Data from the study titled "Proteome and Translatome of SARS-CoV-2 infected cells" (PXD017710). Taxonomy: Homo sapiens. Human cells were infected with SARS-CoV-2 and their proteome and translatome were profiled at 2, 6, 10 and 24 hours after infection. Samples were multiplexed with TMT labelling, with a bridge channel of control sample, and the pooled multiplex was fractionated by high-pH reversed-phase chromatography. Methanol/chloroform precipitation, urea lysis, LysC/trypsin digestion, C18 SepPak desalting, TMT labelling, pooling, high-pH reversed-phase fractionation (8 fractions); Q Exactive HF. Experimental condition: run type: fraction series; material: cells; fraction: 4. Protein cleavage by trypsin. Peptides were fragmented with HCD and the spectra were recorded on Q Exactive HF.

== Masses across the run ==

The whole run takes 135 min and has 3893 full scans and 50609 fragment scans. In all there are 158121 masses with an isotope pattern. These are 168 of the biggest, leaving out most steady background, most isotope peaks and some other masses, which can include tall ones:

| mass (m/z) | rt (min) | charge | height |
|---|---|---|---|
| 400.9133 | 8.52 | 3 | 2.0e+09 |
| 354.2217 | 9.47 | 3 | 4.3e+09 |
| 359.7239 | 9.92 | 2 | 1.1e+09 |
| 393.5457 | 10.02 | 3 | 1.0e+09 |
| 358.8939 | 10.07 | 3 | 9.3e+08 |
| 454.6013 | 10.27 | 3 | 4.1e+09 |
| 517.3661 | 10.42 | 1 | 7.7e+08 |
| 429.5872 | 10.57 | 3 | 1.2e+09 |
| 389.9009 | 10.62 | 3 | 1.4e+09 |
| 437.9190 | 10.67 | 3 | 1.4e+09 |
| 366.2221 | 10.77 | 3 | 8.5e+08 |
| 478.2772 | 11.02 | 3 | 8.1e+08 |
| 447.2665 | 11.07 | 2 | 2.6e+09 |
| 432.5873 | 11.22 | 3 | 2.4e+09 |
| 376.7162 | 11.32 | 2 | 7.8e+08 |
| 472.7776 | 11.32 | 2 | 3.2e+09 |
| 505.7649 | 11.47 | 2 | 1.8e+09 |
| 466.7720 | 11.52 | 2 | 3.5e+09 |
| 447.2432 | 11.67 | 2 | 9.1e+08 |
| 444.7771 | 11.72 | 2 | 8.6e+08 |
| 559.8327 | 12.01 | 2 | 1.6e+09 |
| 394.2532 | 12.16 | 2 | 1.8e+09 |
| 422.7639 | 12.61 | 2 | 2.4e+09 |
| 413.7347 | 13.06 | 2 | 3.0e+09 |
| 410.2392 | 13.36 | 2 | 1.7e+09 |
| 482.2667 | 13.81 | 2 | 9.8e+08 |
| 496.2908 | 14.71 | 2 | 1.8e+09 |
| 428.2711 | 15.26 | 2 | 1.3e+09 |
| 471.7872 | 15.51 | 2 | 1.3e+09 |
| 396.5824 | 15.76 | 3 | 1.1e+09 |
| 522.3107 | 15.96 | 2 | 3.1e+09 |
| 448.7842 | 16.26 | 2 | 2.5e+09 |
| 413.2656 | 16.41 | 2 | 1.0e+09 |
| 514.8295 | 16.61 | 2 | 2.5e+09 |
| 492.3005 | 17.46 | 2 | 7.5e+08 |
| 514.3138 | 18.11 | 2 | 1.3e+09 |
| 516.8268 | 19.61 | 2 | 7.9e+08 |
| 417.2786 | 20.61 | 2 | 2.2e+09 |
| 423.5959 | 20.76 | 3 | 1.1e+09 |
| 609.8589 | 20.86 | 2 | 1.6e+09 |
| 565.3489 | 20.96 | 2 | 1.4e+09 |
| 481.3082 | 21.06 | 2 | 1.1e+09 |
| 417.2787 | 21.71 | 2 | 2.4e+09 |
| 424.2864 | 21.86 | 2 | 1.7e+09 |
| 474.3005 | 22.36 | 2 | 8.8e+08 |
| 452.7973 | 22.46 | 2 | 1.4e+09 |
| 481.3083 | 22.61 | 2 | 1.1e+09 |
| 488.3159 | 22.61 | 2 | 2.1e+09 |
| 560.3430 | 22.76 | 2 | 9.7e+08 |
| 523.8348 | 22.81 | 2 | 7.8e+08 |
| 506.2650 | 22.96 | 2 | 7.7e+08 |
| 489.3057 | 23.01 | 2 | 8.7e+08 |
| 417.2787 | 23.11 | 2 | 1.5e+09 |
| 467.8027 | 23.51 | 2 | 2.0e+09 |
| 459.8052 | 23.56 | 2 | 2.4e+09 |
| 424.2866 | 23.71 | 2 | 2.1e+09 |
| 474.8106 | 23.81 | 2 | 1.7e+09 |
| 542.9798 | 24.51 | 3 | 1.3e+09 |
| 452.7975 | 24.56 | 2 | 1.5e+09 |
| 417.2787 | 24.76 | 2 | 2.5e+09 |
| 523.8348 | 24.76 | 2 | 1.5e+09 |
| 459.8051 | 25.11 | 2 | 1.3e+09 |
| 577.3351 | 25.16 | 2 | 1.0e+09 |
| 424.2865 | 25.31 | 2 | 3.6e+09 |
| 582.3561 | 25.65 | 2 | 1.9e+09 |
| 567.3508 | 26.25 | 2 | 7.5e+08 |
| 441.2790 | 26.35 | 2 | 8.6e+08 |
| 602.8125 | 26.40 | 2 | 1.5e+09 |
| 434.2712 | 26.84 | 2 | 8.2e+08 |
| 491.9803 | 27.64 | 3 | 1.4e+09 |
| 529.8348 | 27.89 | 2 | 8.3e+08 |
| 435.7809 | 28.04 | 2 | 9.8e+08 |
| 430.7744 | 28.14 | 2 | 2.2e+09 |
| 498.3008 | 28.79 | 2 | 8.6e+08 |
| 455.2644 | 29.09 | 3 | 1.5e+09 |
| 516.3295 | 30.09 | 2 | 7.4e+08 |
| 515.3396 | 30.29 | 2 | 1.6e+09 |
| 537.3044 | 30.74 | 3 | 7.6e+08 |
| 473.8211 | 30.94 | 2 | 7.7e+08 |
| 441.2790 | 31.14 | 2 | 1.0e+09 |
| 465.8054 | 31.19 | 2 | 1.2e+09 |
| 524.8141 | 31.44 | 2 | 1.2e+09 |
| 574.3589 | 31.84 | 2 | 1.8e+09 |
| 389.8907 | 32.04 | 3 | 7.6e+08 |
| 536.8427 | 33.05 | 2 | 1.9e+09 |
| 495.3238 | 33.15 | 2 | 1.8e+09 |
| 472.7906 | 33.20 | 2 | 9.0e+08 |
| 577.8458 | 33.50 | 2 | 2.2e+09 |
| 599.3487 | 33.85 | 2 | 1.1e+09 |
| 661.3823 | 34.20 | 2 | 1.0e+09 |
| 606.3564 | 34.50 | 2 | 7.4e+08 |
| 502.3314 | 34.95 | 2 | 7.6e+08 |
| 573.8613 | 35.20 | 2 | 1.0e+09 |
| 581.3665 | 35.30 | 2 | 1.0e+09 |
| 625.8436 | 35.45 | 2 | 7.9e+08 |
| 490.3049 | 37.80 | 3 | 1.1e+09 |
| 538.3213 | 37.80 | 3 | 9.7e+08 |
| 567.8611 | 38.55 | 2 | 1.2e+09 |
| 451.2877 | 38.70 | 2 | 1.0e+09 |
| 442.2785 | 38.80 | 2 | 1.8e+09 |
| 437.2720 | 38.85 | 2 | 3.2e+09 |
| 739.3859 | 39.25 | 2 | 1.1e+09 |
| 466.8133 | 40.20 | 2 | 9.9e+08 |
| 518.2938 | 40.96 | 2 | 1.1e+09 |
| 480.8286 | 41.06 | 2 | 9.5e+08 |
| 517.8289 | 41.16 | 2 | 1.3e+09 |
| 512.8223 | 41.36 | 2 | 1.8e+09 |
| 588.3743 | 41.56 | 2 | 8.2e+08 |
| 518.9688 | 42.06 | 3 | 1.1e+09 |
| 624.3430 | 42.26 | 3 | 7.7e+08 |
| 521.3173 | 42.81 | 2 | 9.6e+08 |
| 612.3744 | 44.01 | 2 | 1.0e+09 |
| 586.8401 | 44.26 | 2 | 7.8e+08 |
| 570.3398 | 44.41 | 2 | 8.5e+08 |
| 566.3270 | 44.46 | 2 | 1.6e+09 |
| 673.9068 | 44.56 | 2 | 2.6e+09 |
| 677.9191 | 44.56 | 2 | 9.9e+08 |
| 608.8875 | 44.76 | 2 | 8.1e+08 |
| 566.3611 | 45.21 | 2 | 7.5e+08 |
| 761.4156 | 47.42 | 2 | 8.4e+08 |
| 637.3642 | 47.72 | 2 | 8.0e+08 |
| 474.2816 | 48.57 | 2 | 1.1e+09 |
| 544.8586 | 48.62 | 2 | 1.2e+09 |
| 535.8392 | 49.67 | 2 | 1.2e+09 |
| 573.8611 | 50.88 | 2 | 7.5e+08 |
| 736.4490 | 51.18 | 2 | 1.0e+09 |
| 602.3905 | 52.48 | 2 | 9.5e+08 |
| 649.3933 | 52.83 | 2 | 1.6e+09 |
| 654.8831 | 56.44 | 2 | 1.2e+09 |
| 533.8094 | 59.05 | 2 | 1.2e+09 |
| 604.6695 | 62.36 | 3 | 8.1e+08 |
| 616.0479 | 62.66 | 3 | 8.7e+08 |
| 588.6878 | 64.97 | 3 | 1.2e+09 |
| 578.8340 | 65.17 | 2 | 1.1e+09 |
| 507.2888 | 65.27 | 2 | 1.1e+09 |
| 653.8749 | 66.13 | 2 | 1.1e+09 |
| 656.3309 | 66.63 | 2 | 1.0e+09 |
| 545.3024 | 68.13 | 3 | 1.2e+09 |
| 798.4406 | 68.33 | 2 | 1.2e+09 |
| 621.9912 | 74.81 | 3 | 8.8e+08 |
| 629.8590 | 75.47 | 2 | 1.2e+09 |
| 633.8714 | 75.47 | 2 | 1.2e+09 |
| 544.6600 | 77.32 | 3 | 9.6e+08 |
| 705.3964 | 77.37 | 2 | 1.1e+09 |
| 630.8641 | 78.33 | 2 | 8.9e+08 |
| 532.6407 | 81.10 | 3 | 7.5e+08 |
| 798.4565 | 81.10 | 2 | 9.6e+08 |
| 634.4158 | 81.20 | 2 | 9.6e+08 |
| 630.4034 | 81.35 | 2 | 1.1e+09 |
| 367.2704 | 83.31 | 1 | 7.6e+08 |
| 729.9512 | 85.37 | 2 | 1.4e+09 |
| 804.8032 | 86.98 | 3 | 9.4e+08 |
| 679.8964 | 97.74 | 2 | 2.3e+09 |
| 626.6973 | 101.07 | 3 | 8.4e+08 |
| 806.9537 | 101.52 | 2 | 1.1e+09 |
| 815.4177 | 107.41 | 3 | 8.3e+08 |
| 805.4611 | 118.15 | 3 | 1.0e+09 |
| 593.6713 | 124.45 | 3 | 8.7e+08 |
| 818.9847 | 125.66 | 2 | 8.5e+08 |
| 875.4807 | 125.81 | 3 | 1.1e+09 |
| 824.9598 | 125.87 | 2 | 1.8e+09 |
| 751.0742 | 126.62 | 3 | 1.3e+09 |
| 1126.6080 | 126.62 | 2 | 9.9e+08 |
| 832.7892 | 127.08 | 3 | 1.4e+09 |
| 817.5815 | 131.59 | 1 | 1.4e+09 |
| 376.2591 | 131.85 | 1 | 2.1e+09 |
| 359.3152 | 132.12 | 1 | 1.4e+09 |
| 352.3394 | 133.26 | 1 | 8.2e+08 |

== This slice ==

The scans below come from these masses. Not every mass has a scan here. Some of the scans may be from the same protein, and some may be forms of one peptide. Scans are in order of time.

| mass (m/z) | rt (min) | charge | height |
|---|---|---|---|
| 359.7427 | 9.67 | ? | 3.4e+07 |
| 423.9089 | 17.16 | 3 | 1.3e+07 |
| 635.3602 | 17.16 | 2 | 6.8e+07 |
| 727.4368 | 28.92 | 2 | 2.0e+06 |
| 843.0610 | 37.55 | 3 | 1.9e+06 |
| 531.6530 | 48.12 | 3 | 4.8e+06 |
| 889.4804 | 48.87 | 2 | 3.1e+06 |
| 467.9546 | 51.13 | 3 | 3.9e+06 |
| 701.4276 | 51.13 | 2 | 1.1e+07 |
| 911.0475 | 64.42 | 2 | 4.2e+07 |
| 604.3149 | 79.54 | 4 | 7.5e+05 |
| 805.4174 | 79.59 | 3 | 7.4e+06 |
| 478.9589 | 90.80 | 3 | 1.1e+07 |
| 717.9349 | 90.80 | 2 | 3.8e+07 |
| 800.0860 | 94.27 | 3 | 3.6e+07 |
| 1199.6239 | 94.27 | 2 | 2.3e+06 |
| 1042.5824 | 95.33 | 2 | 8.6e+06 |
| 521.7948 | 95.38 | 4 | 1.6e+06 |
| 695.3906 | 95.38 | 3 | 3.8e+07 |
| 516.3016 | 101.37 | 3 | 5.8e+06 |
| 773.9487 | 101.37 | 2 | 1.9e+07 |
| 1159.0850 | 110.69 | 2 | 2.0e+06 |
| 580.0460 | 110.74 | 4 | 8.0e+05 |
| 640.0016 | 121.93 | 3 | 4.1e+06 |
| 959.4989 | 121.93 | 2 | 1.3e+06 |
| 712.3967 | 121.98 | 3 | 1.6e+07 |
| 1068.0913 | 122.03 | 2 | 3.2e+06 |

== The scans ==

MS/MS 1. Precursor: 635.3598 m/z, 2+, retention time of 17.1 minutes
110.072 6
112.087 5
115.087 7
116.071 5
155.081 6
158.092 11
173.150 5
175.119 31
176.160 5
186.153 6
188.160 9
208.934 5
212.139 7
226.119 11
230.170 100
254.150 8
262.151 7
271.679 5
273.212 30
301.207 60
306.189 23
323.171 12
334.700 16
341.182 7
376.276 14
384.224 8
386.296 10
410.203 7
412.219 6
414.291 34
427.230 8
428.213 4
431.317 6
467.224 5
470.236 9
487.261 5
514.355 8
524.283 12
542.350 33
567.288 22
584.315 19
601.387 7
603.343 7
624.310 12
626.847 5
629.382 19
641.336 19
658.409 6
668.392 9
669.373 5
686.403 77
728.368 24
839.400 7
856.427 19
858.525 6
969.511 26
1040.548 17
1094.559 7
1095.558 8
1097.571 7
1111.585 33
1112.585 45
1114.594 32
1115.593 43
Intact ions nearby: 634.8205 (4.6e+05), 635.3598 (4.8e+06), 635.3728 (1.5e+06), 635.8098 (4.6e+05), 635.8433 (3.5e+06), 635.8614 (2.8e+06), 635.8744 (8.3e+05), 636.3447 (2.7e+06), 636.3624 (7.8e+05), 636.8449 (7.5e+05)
Candidate: [TMT6plex]-ALQSGPPQSR
Reliability: 0.99
Protein: Insulin-like growth factor 2 mRNA-binding protein 3 (IGF2BP3, O00425)
Peak assignments:
175.119 → y1
262.151 → y2
487.261 → y4
584.315 → y5
641.336 → y6
728.368 → y7
856.427 → y8
969.511 → y9
301.207 → b1
414.291 → b2
542.350 → b3
629.382 → b4
686.403 → b5
158.092 → y1-NH3
470.236 → y4-NH3
567.288 → y5-NH3
624.310 → y6-NH3
839.400 → y8-NH3
668.392 → b5-H2O
669.373 → b5-NH3
273.212 → a1
386.296 → a2
514.355 → a3
601.387 → a4
658.409 → a5
626.847 → parent-NH3++
155.081 → int(GP)
226.119 → int(PQ)
323.171 → int(PPQ)
410.203 → int(PPQS)
112.087 → Imm-R-NH3
230.170 → whole tag

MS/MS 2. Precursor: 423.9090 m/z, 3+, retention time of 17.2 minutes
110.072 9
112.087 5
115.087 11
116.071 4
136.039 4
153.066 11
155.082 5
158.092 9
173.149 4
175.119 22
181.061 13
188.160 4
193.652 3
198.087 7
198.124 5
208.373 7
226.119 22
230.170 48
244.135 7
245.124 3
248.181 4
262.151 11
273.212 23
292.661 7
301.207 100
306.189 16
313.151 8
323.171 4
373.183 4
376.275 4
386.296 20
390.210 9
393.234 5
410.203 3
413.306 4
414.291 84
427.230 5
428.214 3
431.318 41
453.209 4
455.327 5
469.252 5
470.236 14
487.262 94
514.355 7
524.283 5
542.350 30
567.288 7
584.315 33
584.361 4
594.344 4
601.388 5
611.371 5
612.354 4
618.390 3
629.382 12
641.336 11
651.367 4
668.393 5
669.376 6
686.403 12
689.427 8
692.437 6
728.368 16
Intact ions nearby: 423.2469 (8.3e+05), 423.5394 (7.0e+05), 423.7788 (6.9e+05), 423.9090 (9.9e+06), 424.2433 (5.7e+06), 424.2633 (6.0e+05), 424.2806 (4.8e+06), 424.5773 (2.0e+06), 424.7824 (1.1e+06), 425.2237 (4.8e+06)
Same neutral mass as scan 1, at another charge and at about the same time. Recurring here: scan 1's b4, b5, y1, y2, y4, y5, y6 and y7.
Candidate: [TMT6plex]-ALQSGPPQSR
Reliability: 0.99
Protein: Insulin-like growth factor 2 mRNA-binding protein 3 (IGF2BP3, O00425)
Peak assignments:
175.119 → y1
262.151 → y2
390.210 → y3
487.262 → y4
244.135 → y4++
584.315 → y5
292.661 → y5++
641.336 → y6
728.368 → y7
301.207 → b1
414.291 → b2
542.350 → b3
629.382 → b4
686.403 → b5
158.092 → y1-NH3
245.124 → y2-NH3
373.183 → y3-NH3
469.252 → y4-H2O
470.236 → y4-NH3
567.288 → y5-NH3
611.371 → b4-H2O
612.354 → b4-NH3
668.393 → b5-H2O
669.376 → b5-NH3
273.212 → a1
386.296 → a2
514.355 → a3
601.388 → a4
155.082 → int(GP)
198.124 → int(PQ-CO)
226.119 → int(PQ)
313.151 → int(PQS)
323.171 → int(PPQ)
410.203 → int(PPQS)
112.087 → Imm-R-NH3
230.170 → whole tag

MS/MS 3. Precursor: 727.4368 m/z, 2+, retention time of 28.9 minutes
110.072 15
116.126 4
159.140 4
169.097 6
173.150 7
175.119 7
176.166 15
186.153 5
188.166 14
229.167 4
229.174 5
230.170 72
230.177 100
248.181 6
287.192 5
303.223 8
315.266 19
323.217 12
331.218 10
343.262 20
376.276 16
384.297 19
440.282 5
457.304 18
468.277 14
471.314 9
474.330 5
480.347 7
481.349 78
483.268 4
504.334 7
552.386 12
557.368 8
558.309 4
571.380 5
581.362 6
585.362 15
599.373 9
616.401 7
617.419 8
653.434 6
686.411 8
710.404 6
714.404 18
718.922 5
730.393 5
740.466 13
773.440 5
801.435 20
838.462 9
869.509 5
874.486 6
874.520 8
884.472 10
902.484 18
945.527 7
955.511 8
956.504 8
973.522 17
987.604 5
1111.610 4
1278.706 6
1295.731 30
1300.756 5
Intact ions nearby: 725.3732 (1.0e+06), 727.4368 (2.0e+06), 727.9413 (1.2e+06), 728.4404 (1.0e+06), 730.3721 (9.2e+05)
Candidate: unassigned

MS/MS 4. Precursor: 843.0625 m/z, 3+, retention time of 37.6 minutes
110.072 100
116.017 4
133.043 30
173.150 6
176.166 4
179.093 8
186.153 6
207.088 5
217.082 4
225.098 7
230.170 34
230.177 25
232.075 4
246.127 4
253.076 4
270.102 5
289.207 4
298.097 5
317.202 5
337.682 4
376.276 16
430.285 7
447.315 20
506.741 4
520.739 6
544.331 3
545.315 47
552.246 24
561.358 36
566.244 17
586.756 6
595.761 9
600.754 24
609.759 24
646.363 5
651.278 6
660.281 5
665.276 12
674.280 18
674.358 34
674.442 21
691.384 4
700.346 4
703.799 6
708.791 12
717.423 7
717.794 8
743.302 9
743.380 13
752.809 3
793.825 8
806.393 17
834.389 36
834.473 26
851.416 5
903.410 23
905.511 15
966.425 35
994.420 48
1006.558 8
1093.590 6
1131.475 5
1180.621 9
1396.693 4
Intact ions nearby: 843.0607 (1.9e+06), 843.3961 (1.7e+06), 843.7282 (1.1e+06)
Candidate: [TMT6plex]-SLDEC[Carbamidomethyl]C[Carbamidomethyl]HSESSTAC[Carbamidomethyl]LNAK[TMT6plex]
Reliability: 0.99
Protein: Vitamin D-binding protein (GC, Q3MHN5, Bos taurus), a common contaminant
Peak assignments:
376.276 → y1
447.315 → y2
561.358 → y3
674.442 → y4
834.473 → y5
905.511 → y6
1006.558 → y7
1093.590 → y8
1180.621 → y9
1396.693 → y11
317.202 → b1
430.285 → b2
545.315 → b3
674.358 → b4
834.389 → b5
994.420 → b6
1131.475 → b7
566.244 → b7++
609.759 → b8++
674.280 → b9++
717.794 → b10++
544.331 → y3-NH3
600.754 → b8-H2O++
665.276 → b9-H2O++
708.791 → b10-H2O++
289.207 → a1
646.363 → a4
806.393 → a5
966.425 → a6
207.088 → int(HS-H2O)
217.082 → int(SE)
225.098 → int(HS)
232.075 → int(AC[Carbamidomethyl])
270.102 → int(C[Carbamidomethyl]H-CO)
298.097 → int(C[Carbamidomethyl]H)
110.072 → Imm-H
133.043 → Imm-C(cam)
230.170 → whole tag

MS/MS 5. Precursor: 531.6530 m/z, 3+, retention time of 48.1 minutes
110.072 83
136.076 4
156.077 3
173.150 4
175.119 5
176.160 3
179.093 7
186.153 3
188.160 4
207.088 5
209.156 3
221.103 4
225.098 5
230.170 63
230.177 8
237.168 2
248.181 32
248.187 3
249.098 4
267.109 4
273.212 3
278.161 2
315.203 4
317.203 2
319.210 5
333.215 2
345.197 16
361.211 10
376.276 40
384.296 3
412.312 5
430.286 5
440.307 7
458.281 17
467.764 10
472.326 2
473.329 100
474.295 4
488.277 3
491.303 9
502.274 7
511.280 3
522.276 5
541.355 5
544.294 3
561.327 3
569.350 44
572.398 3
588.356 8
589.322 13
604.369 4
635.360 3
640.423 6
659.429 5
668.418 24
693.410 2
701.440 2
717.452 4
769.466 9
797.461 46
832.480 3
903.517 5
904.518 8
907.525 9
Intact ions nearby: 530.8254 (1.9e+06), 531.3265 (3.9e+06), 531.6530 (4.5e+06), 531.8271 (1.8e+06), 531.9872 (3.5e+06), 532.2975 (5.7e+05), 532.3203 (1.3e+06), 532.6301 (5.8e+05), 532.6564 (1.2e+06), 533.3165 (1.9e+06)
Candidate: [TMT6plex]-PIEVEHSVPK[TMT6plex]
Reliability: 0.99
Protein: Insulin-like growth factor 2 mRNA-binding protein 3 (IGF2BP3, O00425)
Peak assignments:
376.276 → y1
473.329 → y2
237.168 → y2++
572.398 → y3
659.429 → y4
440.307 → b2
569.350 → b3
668.418 → b4
797.461 → b5
467.764 → b6++
511.280 → b7++
907.525 → y6-H2O
502.274 → b7-H2O++
412.312 → a2
541.355 → a3
640.423 → a4
769.466 → a5
207.088 → int(HS-H2O)
225.098 → int(HS)
249.098 → int(EH-H2O)
267.109 → int(EH)
110.072 → Imm-H
230.170 → whole tag

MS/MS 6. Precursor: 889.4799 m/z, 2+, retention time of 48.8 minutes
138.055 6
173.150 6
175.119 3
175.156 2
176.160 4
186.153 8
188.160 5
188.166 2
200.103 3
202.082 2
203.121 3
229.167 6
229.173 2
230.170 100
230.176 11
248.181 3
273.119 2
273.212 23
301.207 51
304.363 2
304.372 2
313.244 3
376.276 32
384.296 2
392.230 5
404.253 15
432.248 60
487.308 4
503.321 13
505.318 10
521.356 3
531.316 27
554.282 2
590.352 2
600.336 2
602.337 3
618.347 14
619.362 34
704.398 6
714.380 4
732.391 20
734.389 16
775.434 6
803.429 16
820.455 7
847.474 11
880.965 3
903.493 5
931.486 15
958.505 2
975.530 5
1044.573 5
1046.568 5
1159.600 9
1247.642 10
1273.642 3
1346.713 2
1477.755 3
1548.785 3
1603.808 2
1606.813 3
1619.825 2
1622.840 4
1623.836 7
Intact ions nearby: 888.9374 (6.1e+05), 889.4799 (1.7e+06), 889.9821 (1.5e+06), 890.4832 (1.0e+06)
Candidate: [TMT6plex]-AMVSNAQLDNEK[TMT6plex]
Reliability: 0.99
Protein: Leucine-rich repeat flightless-interacting protein 1 (LRRFIP1, Q32MZ4) (or a close relative)
Peak assignments:
376.276 → y1
505.318 → y2
619.362 → y3
734.389 → y4
847.474 → y5
975.530 → y6
1046.568 → y7
1247.642 → y9
1346.713 → y10
1477.755 → y11
301.207 → b1
432.248 → b2
531.316 → b3
618.347 → b4
732.391 → b5
803.429 → b6
931.486 → b7
1044.573 → b8
1159.600 → b9
1273.642 → b10
487.308 → y2-H2O
602.337 → y3-NH3
958.505 → y6-NH3
600.336 → b4-H2O
714.380 → b5-H2O
273.212 → a1
404.253 → a2
503.321 → a3
590.352 → a4
704.398 → a5
775.434 → a6
903.493 → a7
880.965 → parent-NH3++
200.103 → int(AQ)
202.082 → int(SN)
273.119 → int(SNA)
230.170 → whole tag

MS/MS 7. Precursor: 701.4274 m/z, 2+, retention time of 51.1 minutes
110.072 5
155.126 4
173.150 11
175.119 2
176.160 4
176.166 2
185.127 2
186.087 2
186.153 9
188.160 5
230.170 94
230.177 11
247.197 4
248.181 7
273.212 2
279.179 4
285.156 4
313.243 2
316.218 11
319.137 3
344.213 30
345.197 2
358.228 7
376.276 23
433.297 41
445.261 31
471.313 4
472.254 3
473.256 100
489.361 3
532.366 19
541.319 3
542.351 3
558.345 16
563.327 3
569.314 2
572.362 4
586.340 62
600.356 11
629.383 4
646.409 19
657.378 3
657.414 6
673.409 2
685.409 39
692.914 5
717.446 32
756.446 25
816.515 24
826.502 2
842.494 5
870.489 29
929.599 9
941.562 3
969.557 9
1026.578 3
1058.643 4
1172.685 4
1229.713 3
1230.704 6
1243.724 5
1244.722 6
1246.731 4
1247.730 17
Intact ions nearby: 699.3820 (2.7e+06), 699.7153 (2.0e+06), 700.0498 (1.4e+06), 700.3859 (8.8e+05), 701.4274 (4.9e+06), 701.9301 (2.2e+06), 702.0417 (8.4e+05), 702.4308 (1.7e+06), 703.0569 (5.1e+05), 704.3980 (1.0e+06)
Candidate: [TMT6plex]-NEIVANVGK[TMT6plex]
Reliability: 0.99
Protein: Leucine-rich repeat flightless-interacting protein 1 (LRRFIP1, Q32MZ4)
Peak assignments:
376.276 → y1
433.297 → y2
532.366 → y3
646.409 → y4
717.446 → y5
816.515 → y6
929.599 → y7
1058.643 → y8
344.213 → b1
473.256 → b2
586.340 → b3
685.409 → b4
756.446 → b5
870.489 → b6
969.557 → b7
1026.578 → b8
629.383 → y4-NH3
569.314 → b3-NH3
316.218 → a1
445.261 → a2
558.345 → a3
657.414 → a4
842.494 → a6
941.562 → a7
692.914 → parent-NH3++
186.087 → int(AN)
285.156 → int(VAN)
230.170 → whole tag

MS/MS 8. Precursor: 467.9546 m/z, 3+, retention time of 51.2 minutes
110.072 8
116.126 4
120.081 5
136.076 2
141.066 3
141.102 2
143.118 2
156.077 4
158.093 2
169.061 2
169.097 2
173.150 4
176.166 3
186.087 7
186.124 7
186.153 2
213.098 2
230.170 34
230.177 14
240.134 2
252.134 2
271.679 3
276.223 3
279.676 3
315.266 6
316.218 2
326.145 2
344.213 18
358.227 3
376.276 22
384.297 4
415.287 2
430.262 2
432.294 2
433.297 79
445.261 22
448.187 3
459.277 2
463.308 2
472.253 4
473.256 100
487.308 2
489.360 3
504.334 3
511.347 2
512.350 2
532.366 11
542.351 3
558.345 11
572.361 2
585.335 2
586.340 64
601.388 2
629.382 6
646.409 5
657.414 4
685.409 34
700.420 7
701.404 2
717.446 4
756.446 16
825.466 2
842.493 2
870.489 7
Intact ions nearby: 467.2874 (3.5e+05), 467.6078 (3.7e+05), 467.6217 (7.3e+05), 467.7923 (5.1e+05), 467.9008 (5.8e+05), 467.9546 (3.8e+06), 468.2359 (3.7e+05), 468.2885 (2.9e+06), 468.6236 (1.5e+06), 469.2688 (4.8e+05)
The same neutral mass as scan 7, at another charge and at about the same time. The peaks in common include that scan's b4, b5, b6, y1, y2, y3, y4 and y5.
Candidate: [TMT6plex]-NEIVANVGK[TMT6plex]
Reliability: 0.99
Protein: Leucine-rich repeat flightless-interacting protein 1 (LRRFIP1, Q32MZ4)
Peak assignments:
376.276 → y1
433.297 → y2
532.366 → y3
646.409 → y4
717.446 → y5
344.213 → b1
473.256 → b2
586.340 → b3
685.409 → b4
756.446 → b5
870.489 → b6
415.287 → y2-H2O
629.382 → y4-NH3
700.420 → y5-NH3
316.218 → a1
445.261 → a2
558.345 → a3
657.414 → a4
842.493 → a6
158.093 → int(AN-CO)
186.087 → int(AN)
230.170 → whole tag

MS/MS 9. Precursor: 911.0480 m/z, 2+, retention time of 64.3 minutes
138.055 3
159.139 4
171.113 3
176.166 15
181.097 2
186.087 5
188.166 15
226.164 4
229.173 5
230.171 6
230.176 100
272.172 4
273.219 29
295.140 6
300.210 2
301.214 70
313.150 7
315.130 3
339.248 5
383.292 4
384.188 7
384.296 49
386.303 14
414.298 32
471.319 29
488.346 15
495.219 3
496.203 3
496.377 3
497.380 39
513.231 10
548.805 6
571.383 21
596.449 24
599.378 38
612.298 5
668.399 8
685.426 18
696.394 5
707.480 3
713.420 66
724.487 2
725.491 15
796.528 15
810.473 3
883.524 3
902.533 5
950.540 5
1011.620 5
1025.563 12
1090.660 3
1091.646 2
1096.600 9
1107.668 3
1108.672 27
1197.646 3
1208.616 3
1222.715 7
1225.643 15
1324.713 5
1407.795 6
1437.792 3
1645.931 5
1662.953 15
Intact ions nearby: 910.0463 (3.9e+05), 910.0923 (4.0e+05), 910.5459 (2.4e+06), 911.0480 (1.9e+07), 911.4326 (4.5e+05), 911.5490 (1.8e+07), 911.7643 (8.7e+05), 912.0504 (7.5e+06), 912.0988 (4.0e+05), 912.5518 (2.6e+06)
Candidate: not identified

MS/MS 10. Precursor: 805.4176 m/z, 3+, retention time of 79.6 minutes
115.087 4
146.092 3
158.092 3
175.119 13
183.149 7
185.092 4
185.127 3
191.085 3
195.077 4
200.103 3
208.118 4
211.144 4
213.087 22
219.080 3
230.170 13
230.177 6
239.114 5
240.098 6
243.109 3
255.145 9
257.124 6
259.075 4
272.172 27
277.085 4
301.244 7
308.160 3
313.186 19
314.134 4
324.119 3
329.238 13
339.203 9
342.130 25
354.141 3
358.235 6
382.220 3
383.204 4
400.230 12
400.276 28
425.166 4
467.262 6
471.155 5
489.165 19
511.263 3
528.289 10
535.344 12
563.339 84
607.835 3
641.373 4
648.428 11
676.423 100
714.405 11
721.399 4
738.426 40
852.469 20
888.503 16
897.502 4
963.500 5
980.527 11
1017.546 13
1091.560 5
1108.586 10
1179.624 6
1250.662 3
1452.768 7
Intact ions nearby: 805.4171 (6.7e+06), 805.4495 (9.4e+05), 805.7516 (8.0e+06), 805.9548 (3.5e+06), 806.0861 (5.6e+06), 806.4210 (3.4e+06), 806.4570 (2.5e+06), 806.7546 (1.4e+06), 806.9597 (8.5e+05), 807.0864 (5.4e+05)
Candidate: [TMT6plex]-VAYIPDEM[Oxidation]AAQQNPLQQPR
Reliability: 0.99
Protein: Insulin-like growth factor 2 mRNA-binding protein 3 (IGF2BP3, O00425)
Peak assignments:
175.119 → y1
272.172 → y2
400.230 → y3
528.289 → y4
641.373 → y5
738.426 → y6
852.469 → y7
980.527 → y8
1108.586 → y9
1179.624 → y10
1250.662 → y11
329.238 → b1
400.276 → b2
563.339 → b3
676.423 → b4
888.503 → b6
1017.546 → b7
158.092 → y1-NH3
255.145 → y2-NH3
382.220 → y3-H2O
383.204 → y3-NH3
511.263 → y4-NH3
721.399 → y6-NH3
963.500 → y8-NH3
1091.560 → y9-NH3
301.244 → a1
535.344 → a3
648.428 → a4
183.149 → int(IP-CO)
185.092 → int(PD-CO)
191.085 → int(M[Oxidation]A-CO)
200.103 → int(AQ)
211.144 → int(IP)
213.087 → int(PD)
219.080 → int(M[Oxidation]A)
243.109 → int(QN)
257.124 → int(QQ)
259.075 → int(EM[Oxidation]-H2O)
277.085 → int(EM[Oxidation])
324.119 → int(PDE-H2O)
339.203 → int(PLQ)
342.130 → int(PDE)
467.262 → int(PLQQ)
489.165 → int(PDEM[Oxidation])
230.170 → whole tag

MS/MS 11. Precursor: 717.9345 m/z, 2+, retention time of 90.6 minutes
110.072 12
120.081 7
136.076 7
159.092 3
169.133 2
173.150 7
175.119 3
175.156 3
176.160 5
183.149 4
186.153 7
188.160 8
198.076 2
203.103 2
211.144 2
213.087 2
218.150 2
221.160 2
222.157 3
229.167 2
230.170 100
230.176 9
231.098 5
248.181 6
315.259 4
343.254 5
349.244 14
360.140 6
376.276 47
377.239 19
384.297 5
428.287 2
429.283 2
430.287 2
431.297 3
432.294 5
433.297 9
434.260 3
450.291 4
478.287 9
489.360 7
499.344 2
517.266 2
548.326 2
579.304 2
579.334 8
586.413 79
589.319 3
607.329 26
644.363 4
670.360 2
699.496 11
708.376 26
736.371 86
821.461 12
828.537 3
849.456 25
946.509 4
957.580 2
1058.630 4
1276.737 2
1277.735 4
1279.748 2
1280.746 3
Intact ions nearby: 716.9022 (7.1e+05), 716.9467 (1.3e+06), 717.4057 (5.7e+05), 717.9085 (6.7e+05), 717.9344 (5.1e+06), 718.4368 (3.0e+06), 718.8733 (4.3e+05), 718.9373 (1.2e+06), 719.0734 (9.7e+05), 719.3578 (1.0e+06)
Candidate: [TMT6plex]-FTEEIPLK[TMT6plex]
Reliability: 0.99
Protein: Insulin-like growth factor 2 mRNA-binding protein 3 (IGF2BP3, O00425)
Peak assignments:
376.276 → y1
489.360 → y2
586.413 → y3
699.496 → y4
828.537 → y5
957.580 → y6
1058.630 → y7
377.239 → b1
478.287 → b2
607.329 → b3
736.371 → b4
849.456 → b5
946.509 → b6
589.319 → b3-H2O
349.244 → a1
450.291 → a2
579.334 → a3
708.376 → a4
821.461 → a5
183.149 → int(IP-CO)
203.103 → int(TE-CO)
211.144 → int(IP)
213.087 → int(TE-H2O)
231.098 → int(TE)
360.140 → int(TEE)
120.081 → Imm-F
230.170 → whole tag

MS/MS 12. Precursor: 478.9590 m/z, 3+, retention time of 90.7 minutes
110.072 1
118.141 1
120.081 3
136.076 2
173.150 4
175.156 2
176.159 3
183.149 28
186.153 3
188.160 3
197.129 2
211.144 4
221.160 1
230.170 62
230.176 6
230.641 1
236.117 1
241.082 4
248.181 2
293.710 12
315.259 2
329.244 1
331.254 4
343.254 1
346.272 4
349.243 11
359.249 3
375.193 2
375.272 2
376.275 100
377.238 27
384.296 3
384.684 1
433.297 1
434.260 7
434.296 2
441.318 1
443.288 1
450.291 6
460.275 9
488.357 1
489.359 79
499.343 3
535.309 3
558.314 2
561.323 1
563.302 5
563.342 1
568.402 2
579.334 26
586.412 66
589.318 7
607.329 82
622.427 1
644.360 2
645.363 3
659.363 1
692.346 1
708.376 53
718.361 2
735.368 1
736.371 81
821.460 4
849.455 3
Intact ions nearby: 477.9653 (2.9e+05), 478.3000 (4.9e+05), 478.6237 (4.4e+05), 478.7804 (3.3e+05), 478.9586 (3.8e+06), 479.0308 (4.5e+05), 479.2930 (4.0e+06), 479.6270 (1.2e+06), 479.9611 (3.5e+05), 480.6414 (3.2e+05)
The same neutral mass as scan 11, at another charge and at about the same time. Recurring here: that scan's b1, b3, b4, b5, y1, y2 and y3.
Candidate: [TMT6plex]-FTEEIPLK[TMT6plex]
Reliability: 0.99
Protein: Insulin-like growth factor 2 mRNA-binding protein 3 (IGF2BP3, O00425)
Peak assignments:
376.275 → y1
489.359 → y2
586.412 → y3
293.710 → y3++
377.238 → b1
607.329 → b3
736.371 → b4
849.455 → b5
359.249 → y1-NH3
568.402 → y3-H2O
460.275 → b2-H2O
589.318 → b3-H2O
718.361 → b4-H2O
349.243 → a1
450.291 → a2
579.334 → a3
708.376 → a4
821.460 → a5
183.149 → int(IP-CO)
211.144 → int(IP)
120.081 → Imm-F
230.170 → whole tag

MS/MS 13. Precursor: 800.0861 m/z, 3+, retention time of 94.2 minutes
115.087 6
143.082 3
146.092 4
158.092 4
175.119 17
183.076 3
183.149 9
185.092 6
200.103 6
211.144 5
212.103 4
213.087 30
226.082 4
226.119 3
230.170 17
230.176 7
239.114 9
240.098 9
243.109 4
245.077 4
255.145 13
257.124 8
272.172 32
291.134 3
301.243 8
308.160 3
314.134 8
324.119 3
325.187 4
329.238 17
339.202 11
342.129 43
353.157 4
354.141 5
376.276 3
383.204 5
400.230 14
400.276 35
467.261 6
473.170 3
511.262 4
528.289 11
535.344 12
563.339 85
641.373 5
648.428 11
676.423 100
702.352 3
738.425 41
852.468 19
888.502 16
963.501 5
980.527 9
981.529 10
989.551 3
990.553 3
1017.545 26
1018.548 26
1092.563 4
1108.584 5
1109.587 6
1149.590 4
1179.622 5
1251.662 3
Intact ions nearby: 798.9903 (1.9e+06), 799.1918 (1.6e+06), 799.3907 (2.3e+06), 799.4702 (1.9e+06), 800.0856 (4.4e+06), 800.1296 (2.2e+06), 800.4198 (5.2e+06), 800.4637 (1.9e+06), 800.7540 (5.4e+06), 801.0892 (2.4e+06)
Compared with scan 10, the neutral mass is about 15.99 Da lighter. The peaks in common include scan 10's y3, y4, y5, y6, y7, y8, y9 and y10.
Candidate: [TMT6plex]-VAYIPDEMAAQQNPLQQPR
Reliability: 0.99
Protein: Insulin-like growth factor 2 mRNA-binding protein 3 (IGF2BP3, O00425)
Peak assignments:
175.119 → y1
272.172 → y2
400.230 → y3
528.289 → y4
641.373 → y5
738.425 → y6
852.468 → y7
980.527 → y8
1108.584 → y9
1179.622 → y10
329.238 → b1
400.276 → b2
563.339 → b3
676.423 → b4
888.502 → b6
1017.545 → b7
158.092 → y1-NH3
255.145 → y2-NH3
383.204 → y3-NH3
511.262 → y4-NH3
963.501 → y8-NH3
301.243 → a1
535.344 → a3
648.428 → a4
989.551 → a7
115.087 → int(AA-CO)
143.082 → int(AA)
183.149 → int(IP-CO)
185.092 → int(PD-CO)
200.103 → int(AQ)
211.144 → int(IP)
212.103 → int(NP)
213.087 → int(PD)
226.119 → int(QP)
243.109 → int(QN)
245.077 → int(DE)
257.124 → int(QQ)
324.119 → int(PDE-H2O)
325.187 → int(NPL)
339.202 → int(PLQ)
342.129 → int(PDE)
467.261 → int(PLQQ)
473.170 → int(PDEM)
230.170 → whole tag
981.529 → y8 13C
990.553 → a7 13C
1018.548 → b7 13C
1109.587 → y9 13C

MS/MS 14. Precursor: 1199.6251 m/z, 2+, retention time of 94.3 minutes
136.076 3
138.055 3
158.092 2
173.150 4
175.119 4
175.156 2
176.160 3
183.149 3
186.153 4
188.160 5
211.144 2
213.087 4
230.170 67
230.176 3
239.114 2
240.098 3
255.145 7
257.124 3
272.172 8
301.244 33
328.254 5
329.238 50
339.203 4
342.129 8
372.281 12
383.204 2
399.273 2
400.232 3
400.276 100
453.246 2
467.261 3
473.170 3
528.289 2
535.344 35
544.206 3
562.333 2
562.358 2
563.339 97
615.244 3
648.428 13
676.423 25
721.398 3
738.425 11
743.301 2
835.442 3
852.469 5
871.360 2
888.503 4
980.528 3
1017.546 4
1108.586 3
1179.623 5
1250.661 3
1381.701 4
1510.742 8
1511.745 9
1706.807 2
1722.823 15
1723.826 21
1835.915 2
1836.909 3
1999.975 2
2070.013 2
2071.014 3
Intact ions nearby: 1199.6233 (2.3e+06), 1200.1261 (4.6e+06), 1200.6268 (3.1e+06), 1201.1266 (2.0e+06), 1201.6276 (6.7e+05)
Same neutral mass as scan 13, in a different charge state and at about the same time. Shared peaks include that scan's y2, y3, y4, y6, y7, y8, y9 and y10.
Candidate: [TMT6plex]-VAYIPDEMAAQQNPLQQPR
Reliability: 0.99
Protein: Insulin-like growth factor 2 mRNA-binding protein 3 (IGF2BP3, O00425)
Peak assignments:
175.119 → y1
272.172 → y2
400.232 → y3
528.289 → y4
738.425 → y6
852.469 → y7
980.528 → y8
1108.586 → y9
1179.623 → y10
1250.661 → y11
1381.701 → y12
1510.742 → y13
1722.823 → y15
1835.915 → y16
2070.013 → y18
329.238 → b1
400.276 → b2
563.339 → b3
676.423 → b4
888.503 → b6
1017.546 → b7
158.092 → y1-NH3
255.145 → y2-NH3
383.204 → y3-NH3
721.398 → y6-NH3
835.442 → y7-NH3
301.244 → a1
372.281 → a2
535.344 → a3
648.428 → a4
183.149 → int(IP-CO)
211.144 → int(IP)
213.087 → int(PD)
257.124 → int(QQ)
339.203 → int(PLQ)
342.129 → int(PDE)
453.246 → int(QNPL)
467.261 → int(PLQQ)
473.170 → int(PDEM)
544.206 → int(PDEMA)
615.244 → int(PDEMAA)
136.076 → Imm-Y
230.170 → whole tag
1511.745 → y13 13C
1723.826 → y15 13C
1836.909 → y16 13C
2071.014 → y18 13C

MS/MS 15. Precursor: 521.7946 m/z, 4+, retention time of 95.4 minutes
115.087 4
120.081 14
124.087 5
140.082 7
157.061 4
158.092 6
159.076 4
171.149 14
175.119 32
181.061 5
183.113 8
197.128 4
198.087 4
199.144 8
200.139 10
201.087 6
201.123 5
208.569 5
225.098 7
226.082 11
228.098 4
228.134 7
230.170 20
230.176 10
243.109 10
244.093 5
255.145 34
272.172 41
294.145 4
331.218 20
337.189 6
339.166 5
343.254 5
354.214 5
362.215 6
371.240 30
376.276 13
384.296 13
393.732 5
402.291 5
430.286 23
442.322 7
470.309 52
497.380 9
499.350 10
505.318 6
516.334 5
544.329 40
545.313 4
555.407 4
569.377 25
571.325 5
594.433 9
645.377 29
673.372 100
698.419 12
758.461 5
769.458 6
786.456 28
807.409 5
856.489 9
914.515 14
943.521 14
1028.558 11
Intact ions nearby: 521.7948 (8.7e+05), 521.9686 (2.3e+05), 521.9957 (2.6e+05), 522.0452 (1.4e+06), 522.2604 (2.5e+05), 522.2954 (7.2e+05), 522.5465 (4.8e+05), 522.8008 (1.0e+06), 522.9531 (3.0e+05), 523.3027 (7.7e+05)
Candidate: [TMT6plex]-TVNELQNLSSAEVVVPR
Reliability: 0.99
Protein: Insulin-like growth factor 2 mRNA-binding protein 3 (IGF2BP3, O00425)
Peak assignments:
175.119 → y1
272.172 → y2
371.240 → y3
470.309 → y4
569.377 → y5
698.419 → y6
769.458 → y7
856.489 → y8
943.521 → y9
331.218 → b1
430.286 → b2
544.329 → b3
673.372 → b4
786.456 → b5
914.515 → b6
1028.558 → b7
158.092 → y1-NH3
255.145 → y2-NH3
354.214 → y3-NH3
402.291 → a2
516.334 → a3
645.377 → a4
758.461 → a5
159.076 → int(SA)
171.149 → int(VV-CO)
183.113 → int(LS-H2O)
197.128 → int(VP)
199.144 → int(VV)
200.139 → int(NL-CO)
201.087 → int(AE)
201.123 → int(LS)
226.082 → int(NE-H2O)
228.134 → int(NL)
243.109 → int(QN)
244.093 → int(NE)
230.170 → whole tag

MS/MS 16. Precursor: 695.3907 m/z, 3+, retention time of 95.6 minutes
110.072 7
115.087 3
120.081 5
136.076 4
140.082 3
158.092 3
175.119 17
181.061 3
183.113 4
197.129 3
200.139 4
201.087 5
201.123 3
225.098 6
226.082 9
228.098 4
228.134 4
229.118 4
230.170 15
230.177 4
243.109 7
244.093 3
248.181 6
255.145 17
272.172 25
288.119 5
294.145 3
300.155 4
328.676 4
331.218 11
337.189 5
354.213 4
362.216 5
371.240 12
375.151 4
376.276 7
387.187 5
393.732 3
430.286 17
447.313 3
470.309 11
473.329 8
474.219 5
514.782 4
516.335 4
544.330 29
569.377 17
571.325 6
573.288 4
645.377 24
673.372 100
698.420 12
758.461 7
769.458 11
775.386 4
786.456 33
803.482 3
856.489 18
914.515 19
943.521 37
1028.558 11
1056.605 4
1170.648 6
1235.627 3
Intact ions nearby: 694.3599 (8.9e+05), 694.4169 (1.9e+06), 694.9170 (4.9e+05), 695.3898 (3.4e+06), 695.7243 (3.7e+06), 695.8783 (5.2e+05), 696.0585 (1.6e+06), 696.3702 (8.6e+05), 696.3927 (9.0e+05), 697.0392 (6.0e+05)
Same neutral mass as scan 15, at another charge and at about the same time. The peaks in common include scan 15's y2, y3, y4, y5, y6, y7, y8 and y9.
Candidate: [TMT6plex]-TVNELQNLSSAEVVVPR
Reliability: 0.99
Protein: Insulin-like growth factor 2 mRNA-binding protein 3 (IGF2BP3, O00425)
Peak assignments:
175.119 → y1
272.172 → y2
371.240 → y3
470.309 → y4
569.377 → y5
698.420 → y6
769.458 → y7
856.489 → y8
943.521 → y9
1056.605 → y10
1170.648 → y11
331.218 → b1
430.286 → b2
544.330 → b3
673.372 → b4
786.456 → b5
914.515 → b6
1028.558 → b7
158.092 → y1-NH3
255.145 → y2-NH3
354.213 → y3-NH3
516.335 → a3
645.377 → a4
758.461 → a5
183.113 → int(LS-H2O)
197.129 → int(VP)
200.139 → int(NL-CO)
201.087 → int(AE)
201.123 → int(LS)
226.082 → int(NE-H2O)
228.134 → int(NL)
229.118 → int(EV)
243.109 → int(QN)
244.093 → int(NE)
288.119 → int(SAE)
300.155 → int(AEV)
375.151 → int(SSAE)
387.187 → int(SAEV)
230.170 → whole tag

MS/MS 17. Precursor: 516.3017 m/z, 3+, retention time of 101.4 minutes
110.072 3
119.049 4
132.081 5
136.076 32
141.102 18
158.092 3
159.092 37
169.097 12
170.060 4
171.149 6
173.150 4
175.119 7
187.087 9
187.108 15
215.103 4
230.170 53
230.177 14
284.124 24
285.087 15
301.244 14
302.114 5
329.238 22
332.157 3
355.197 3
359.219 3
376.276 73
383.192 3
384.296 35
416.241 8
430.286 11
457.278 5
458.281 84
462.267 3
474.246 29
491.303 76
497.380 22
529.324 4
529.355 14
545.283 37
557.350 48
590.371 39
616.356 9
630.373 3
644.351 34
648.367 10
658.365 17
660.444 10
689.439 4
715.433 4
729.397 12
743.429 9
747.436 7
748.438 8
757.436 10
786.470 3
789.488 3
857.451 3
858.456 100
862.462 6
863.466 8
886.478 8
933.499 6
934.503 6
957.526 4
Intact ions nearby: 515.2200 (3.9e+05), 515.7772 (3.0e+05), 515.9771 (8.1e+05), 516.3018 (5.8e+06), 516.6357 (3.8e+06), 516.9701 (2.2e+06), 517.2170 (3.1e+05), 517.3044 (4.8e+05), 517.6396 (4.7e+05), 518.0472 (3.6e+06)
Candidate: [TMT6plex]-VEVWDVVDK[TMT6plex]
Reliability: 0.99
Protein: Rab-like protein 6 (RABL6, Q3YEC7)
Peak assignments:
376.276 → y1
491.303 → y2
590.371 → y3
689.439 → y4
329.238 → b1
458.281 → b2
557.350 → b3
743.429 → b4
858.456 → b5
957.526 → b6
301.244 → a1
430.286 → a2
529.355 → a3
715.433 → a4
187.108 → int(DV-CO)
215.103 → int(DV)
302.114 → int(WD)
159.092 → Imm-W
230.170 → whole tag

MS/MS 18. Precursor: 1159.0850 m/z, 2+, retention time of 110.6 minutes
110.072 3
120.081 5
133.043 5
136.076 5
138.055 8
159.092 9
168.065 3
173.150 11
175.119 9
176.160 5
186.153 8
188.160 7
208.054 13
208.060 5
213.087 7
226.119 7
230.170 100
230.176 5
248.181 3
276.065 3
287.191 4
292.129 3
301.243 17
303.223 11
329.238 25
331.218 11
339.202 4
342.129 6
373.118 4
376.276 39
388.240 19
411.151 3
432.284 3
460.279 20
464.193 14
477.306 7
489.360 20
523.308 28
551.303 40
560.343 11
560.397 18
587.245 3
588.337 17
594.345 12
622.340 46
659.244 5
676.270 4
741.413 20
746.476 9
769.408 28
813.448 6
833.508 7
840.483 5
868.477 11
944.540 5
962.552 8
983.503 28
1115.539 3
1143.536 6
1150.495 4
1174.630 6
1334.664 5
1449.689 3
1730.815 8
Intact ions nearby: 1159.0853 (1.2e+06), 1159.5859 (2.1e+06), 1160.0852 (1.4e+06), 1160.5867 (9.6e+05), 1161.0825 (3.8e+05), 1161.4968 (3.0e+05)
Candidate: [TMT6plex]-TGYAFVDC[Carbamidomethyl]PDESWALK[TMT6plex]
Reliability: 0.99
Protein: Insulin-like growth factor 2 mRNA-binding protein 3 (IGF2BP3, O00425)
Peak assignments:
376.276 → y1
489.360 → y2
560.397 → y3
746.476 → y4
833.508 → y5
962.552 → y6
1174.630 → y8
1334.664 → y9
1449.689 → y10
331.218 → b1
388.240 → b2
551.303 → b3
622.340 → b4
769.408 → b5
868.477 → b6
983.503 → b7
1143.536 → b8
944.540 → y6-H2O
303.223 → a1
523.308 → a3
594.345 → a4
741.413 → a5
840.483 → a6
1115.539 → a8
213.087 → int(PD)
276.065 → int(DC[Carbamidomethyl])
292.129 → int(GYA)
342.129 → int(PDE)
373.118 → int(DC[Carbamidomethyl]P)
120.081 → Imm-F
133.043 → Imm-C(cam)
136.076 → Imm-Y
159.092 → Imm-W
230.170 → whole tag

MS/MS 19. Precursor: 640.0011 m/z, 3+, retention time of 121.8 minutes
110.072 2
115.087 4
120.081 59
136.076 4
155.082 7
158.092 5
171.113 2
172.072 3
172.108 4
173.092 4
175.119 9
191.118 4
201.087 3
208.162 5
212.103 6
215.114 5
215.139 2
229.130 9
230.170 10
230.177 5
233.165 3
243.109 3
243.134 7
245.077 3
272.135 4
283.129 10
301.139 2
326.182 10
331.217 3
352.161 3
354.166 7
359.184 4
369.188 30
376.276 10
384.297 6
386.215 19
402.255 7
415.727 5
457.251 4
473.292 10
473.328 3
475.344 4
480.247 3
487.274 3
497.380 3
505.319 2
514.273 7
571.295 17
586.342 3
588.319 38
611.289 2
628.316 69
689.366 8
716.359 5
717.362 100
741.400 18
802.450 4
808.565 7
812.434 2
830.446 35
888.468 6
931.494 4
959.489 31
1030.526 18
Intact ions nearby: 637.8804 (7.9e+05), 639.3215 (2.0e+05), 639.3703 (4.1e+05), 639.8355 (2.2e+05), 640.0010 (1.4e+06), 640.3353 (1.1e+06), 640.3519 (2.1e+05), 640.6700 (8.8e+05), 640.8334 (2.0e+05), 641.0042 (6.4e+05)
Candidate: [TMT6plex]-TAADELEAFLGGGAPGGR
Reliability: 0.99
Protein: Rab-like protein 6 (RABL6, Q3YEC7)
Peak assignments:
175.119 → y1
386.215 → y4
457.251 → y5
229.130 → y5++
514.273 → y6
571.295 → y7
628.316 → y8
741.400 → y9
888.468 → y10
331.217 → b1
402.255 → b2
473.292 → b3
588.319 → b4
717.362 → b5
830.446 → b6
959.489 → b7
1030.526 → b8
158.092 → y1-NH3
215.114 → y2-NH3
272.135 → y3-NH3
369.188 → y4-NH3
611.289 → y8-NH3
812.434 → b6-H2O
689.366 → a5
802.450 → a6
931.494 → a7
155.082 → int(PG)
171.113 → int(LG)
172.072 → int(GGG)
173.092 → int(EA-CO)
201.087 → int(EA)
212.103 → int(PGG)
215.139 → int(EL-CO)
243.109 → int(GGGA)
243.134 → int(EL)
245.077 → int(DE)
120.081 → Imm-F
230.170 → whole tag

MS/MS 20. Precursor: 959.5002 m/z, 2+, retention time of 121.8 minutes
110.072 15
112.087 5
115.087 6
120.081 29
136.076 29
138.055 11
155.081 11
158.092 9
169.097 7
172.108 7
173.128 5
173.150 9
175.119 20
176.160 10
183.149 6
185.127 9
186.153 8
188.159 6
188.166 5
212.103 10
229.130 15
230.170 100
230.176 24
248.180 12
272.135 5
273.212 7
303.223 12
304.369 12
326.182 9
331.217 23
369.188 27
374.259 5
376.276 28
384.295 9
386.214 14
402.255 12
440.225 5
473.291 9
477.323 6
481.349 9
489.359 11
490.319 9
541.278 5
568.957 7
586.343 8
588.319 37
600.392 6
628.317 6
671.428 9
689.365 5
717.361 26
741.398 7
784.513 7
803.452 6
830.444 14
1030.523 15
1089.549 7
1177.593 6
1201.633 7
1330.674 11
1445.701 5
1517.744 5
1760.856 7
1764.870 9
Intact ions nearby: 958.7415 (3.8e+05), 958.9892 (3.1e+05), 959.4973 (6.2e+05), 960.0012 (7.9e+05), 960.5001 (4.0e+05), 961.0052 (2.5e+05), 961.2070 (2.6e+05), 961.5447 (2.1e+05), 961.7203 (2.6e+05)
The same neutral mass as scan 19, at another charge and at about the same time. Shared peaks include that scan's b4, b5, b6, b8, y1, y4, y8 and y9.
Candidate: [TMT6plex]-TAADELEAFLGGGAPGGR
Reliability: 0.99
Protein: Rab-like protein 6 (RABL6, Q3YEC7)
Peak assignments:
175.119 → y1
386.214 → y4
628.317 → y8
741.398 → y9
1201.633 → y13
1330.674 → y14
1445.701 → y15
331.217 → b1
402.255 → b2
473.291 → b3
588.319 → b4
717.361 → b5
830.444 → b6
1030.523 → b8
1177.593 → b9
158.092 → y1-NH3
272.135 → y3-NH3
369.188 → y4-NH3
440.225 → y5-NH3
303.223 → a1
374.259 → a2
689.365 → a5
212.103 → int(PGG)
112.087 → Imm-R-NH3
120.081 → Imm-F
230.170 → whole tag

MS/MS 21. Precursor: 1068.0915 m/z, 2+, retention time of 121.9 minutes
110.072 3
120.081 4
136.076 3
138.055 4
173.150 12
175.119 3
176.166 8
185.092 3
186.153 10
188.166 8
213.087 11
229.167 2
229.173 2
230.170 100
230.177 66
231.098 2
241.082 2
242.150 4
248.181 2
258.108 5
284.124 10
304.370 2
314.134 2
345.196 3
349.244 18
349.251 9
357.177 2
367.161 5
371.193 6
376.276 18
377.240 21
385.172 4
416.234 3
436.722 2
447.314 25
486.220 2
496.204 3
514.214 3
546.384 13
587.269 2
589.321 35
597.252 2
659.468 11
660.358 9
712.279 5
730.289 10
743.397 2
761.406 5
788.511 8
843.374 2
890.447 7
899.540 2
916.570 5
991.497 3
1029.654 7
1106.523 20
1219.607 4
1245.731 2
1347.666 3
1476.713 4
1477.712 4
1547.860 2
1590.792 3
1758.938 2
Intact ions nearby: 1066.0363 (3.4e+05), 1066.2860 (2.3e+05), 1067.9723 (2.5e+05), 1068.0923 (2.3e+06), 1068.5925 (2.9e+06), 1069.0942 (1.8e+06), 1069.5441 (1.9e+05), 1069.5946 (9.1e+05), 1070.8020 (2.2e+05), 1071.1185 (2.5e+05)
Candidate: [TMT6plex]-FPDATETDLQELVAK[TMT6plex]
Reliability: 0.99
Protein: Vitamin D-binding protein (GC, Q3MHN5, Bos taurus), a common contaminant
Peak assignments:
376.276 → y1
447.314 → y2
546.384 → y3
659.468 → y4
788.511 → y5
916.570 → y6
1029.654 → y7
1245.731 → y9
1758.938 → y14
377.240 → b1
589.321 → b3
660.358 → b4
761.406 → b5
890.447 → b6
991.497 → b7
1106.523 → b8
1219.607 → b9
1347.666 → b10
1476.713 → b11
899.540 → y6-NH3
743.397 → b5-H2O
349.244 → a1
185.092 → int(PD-CO)
213.087 → int(PD)
231.098 → int(TE)
242.150 → int(LQ)
258.108 → int(QE)
284.124 → int(PDA)
357.177 → int(DLQ)
371.193 → int(LQE)
385.172 → int(PDAT)
486.220 → int(DLQE)
514.214 → int(PDATE)
120.081 → Imm-F
230.170 → whole tag
1477.712 → b11 13C

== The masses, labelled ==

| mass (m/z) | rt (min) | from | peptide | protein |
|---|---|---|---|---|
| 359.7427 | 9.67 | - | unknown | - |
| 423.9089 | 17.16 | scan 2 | [TMT6plex]-ALQSGPPQSR | IGF2BP3 |
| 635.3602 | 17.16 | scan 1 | [TMT6plex]-ALQSGPPQSR | IGF2BP3 |
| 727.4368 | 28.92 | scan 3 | unknown | - |
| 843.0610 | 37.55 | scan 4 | [TMT6plex]-SLDEC[Carbamidomethyl]C[Carbamidomethyl]HSESSTAC[Carbamidomethyl]LNAK[TMT6plex] | GC of Bos taurus, a contaminant |
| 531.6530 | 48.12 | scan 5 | [TMT6plex]-PIEVEHSVPK[TMT6plex] | IGF2BP3 |
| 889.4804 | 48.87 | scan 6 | [TMT6plex]-AMVSNAQLDNEK[TMT6plex] | LRRFIP1 (or a close relative) |
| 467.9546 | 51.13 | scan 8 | [TMT6plex]-NEIVANVGK[TMT6plex] | LRRFIP1 |
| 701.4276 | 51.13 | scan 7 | [TMT6plex]-NEIVANVGK[TMT6plex] | LRRFIP1 |
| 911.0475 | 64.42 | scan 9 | unknown | - |
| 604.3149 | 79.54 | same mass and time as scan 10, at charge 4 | [TMT6plex]-VAYIPDEM[Oxidation]AAQQNPLQQPR | IGF2BP3 |
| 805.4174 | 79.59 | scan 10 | [TMT6plex]-VAYIPDEM[Oxidation]AAQQNPLQQPR | IGF2BP3 |
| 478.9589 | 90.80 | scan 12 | [TMT6plex]-FTEEIPLK[TMT6plex] | IGF2BP3 |
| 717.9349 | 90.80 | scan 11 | [TMT6plex]-FTEEIPLK[TMT6plex] | IGF2BP3 |
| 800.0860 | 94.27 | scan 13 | [TMT6plex]-VAYIPDEMAAQQNPLQQPR | IGF2BP3 |
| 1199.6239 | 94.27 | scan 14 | [TMT6plex]-VAYIPDEMAAQQNPLQQPR | IGF2BP3 |
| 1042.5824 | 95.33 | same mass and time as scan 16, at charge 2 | [TMT6plex]-TVNELQNLSSAEVVVPR | IGF2BP3 |
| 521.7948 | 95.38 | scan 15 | [TMT6plex]-TVNELQNLSSAEVVVPR | IGF2BP3 |
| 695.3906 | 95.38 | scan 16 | [TMT6plex]-TVNELQNLSSAEVVVPR | IGF2BP3 |
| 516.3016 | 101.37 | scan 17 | [TMT6plex]-VEVWDVVDK[TMT6plex] | RABL6 |
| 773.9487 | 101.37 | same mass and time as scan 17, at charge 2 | [TMT6plex]-VEVWDVVDK[TMT6plex] | RABL6 |
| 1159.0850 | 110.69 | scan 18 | [TMT6plex]-TGYAFVDC[Carbamidomethyl]PDESWALK[TMT6plex] | IGF2BP3 |
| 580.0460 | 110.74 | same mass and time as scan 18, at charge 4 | [TMT6plex]-TGYAFVDC[Carbamidomethyl]PDESWALK[TMT6plex] | IGF2BP3 |
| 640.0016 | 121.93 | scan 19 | [TMT6plex]-TAADELEAFLGGGAPGGR | RABL6 |
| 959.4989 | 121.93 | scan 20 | [TMT6plex]-TAADELEAFLGGGAPGGR | RABL6 |
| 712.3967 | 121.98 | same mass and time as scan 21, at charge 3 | [TMT6plex]-FPDATETDLQELVAK[TMT6plex] | GC of Bos taurus, a contaminant |
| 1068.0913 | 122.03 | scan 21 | [TMT6plex]-FPDATETDLQELVAK[TMT6plex] | GC of Bos taurus, a contaminant |

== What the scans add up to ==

- Scans 1, 2, 5, 10, 11, 12, 13, 14, 15, 16 and 18: 6 peptides of Insulin-like growth factor 2 mRNA-binding protein 3 (IGF2BP3, O00425). These scans cover residues 37-52, 67-76, 151-169, 273-280, 509-525 and 568-577 of its 579 residues.
- Scans 4 and 21: 2 peptides of Vitamin D-binding protein (GC, Q3MHN5, Bos taurus), a common contaminant. These scans cover residues 370-387 and 429-443 of its 474 residues.
- Scans 6, 7 and 8: 2 peptides of Leucine-rich repeat flightless-interacting protein 1 (LRRFIP1, Q32MZ4). These scans cover residues 174-185 and 306-314 of its 808 residues. 1 of the peptides could also come from a close relative.
- Scans 17, 19 and 20: 2 peptides of Rab-like protein 6 (RABL6, Q3YEC7). These scans cover residues 96-104 and 702-719 of its 729 residues.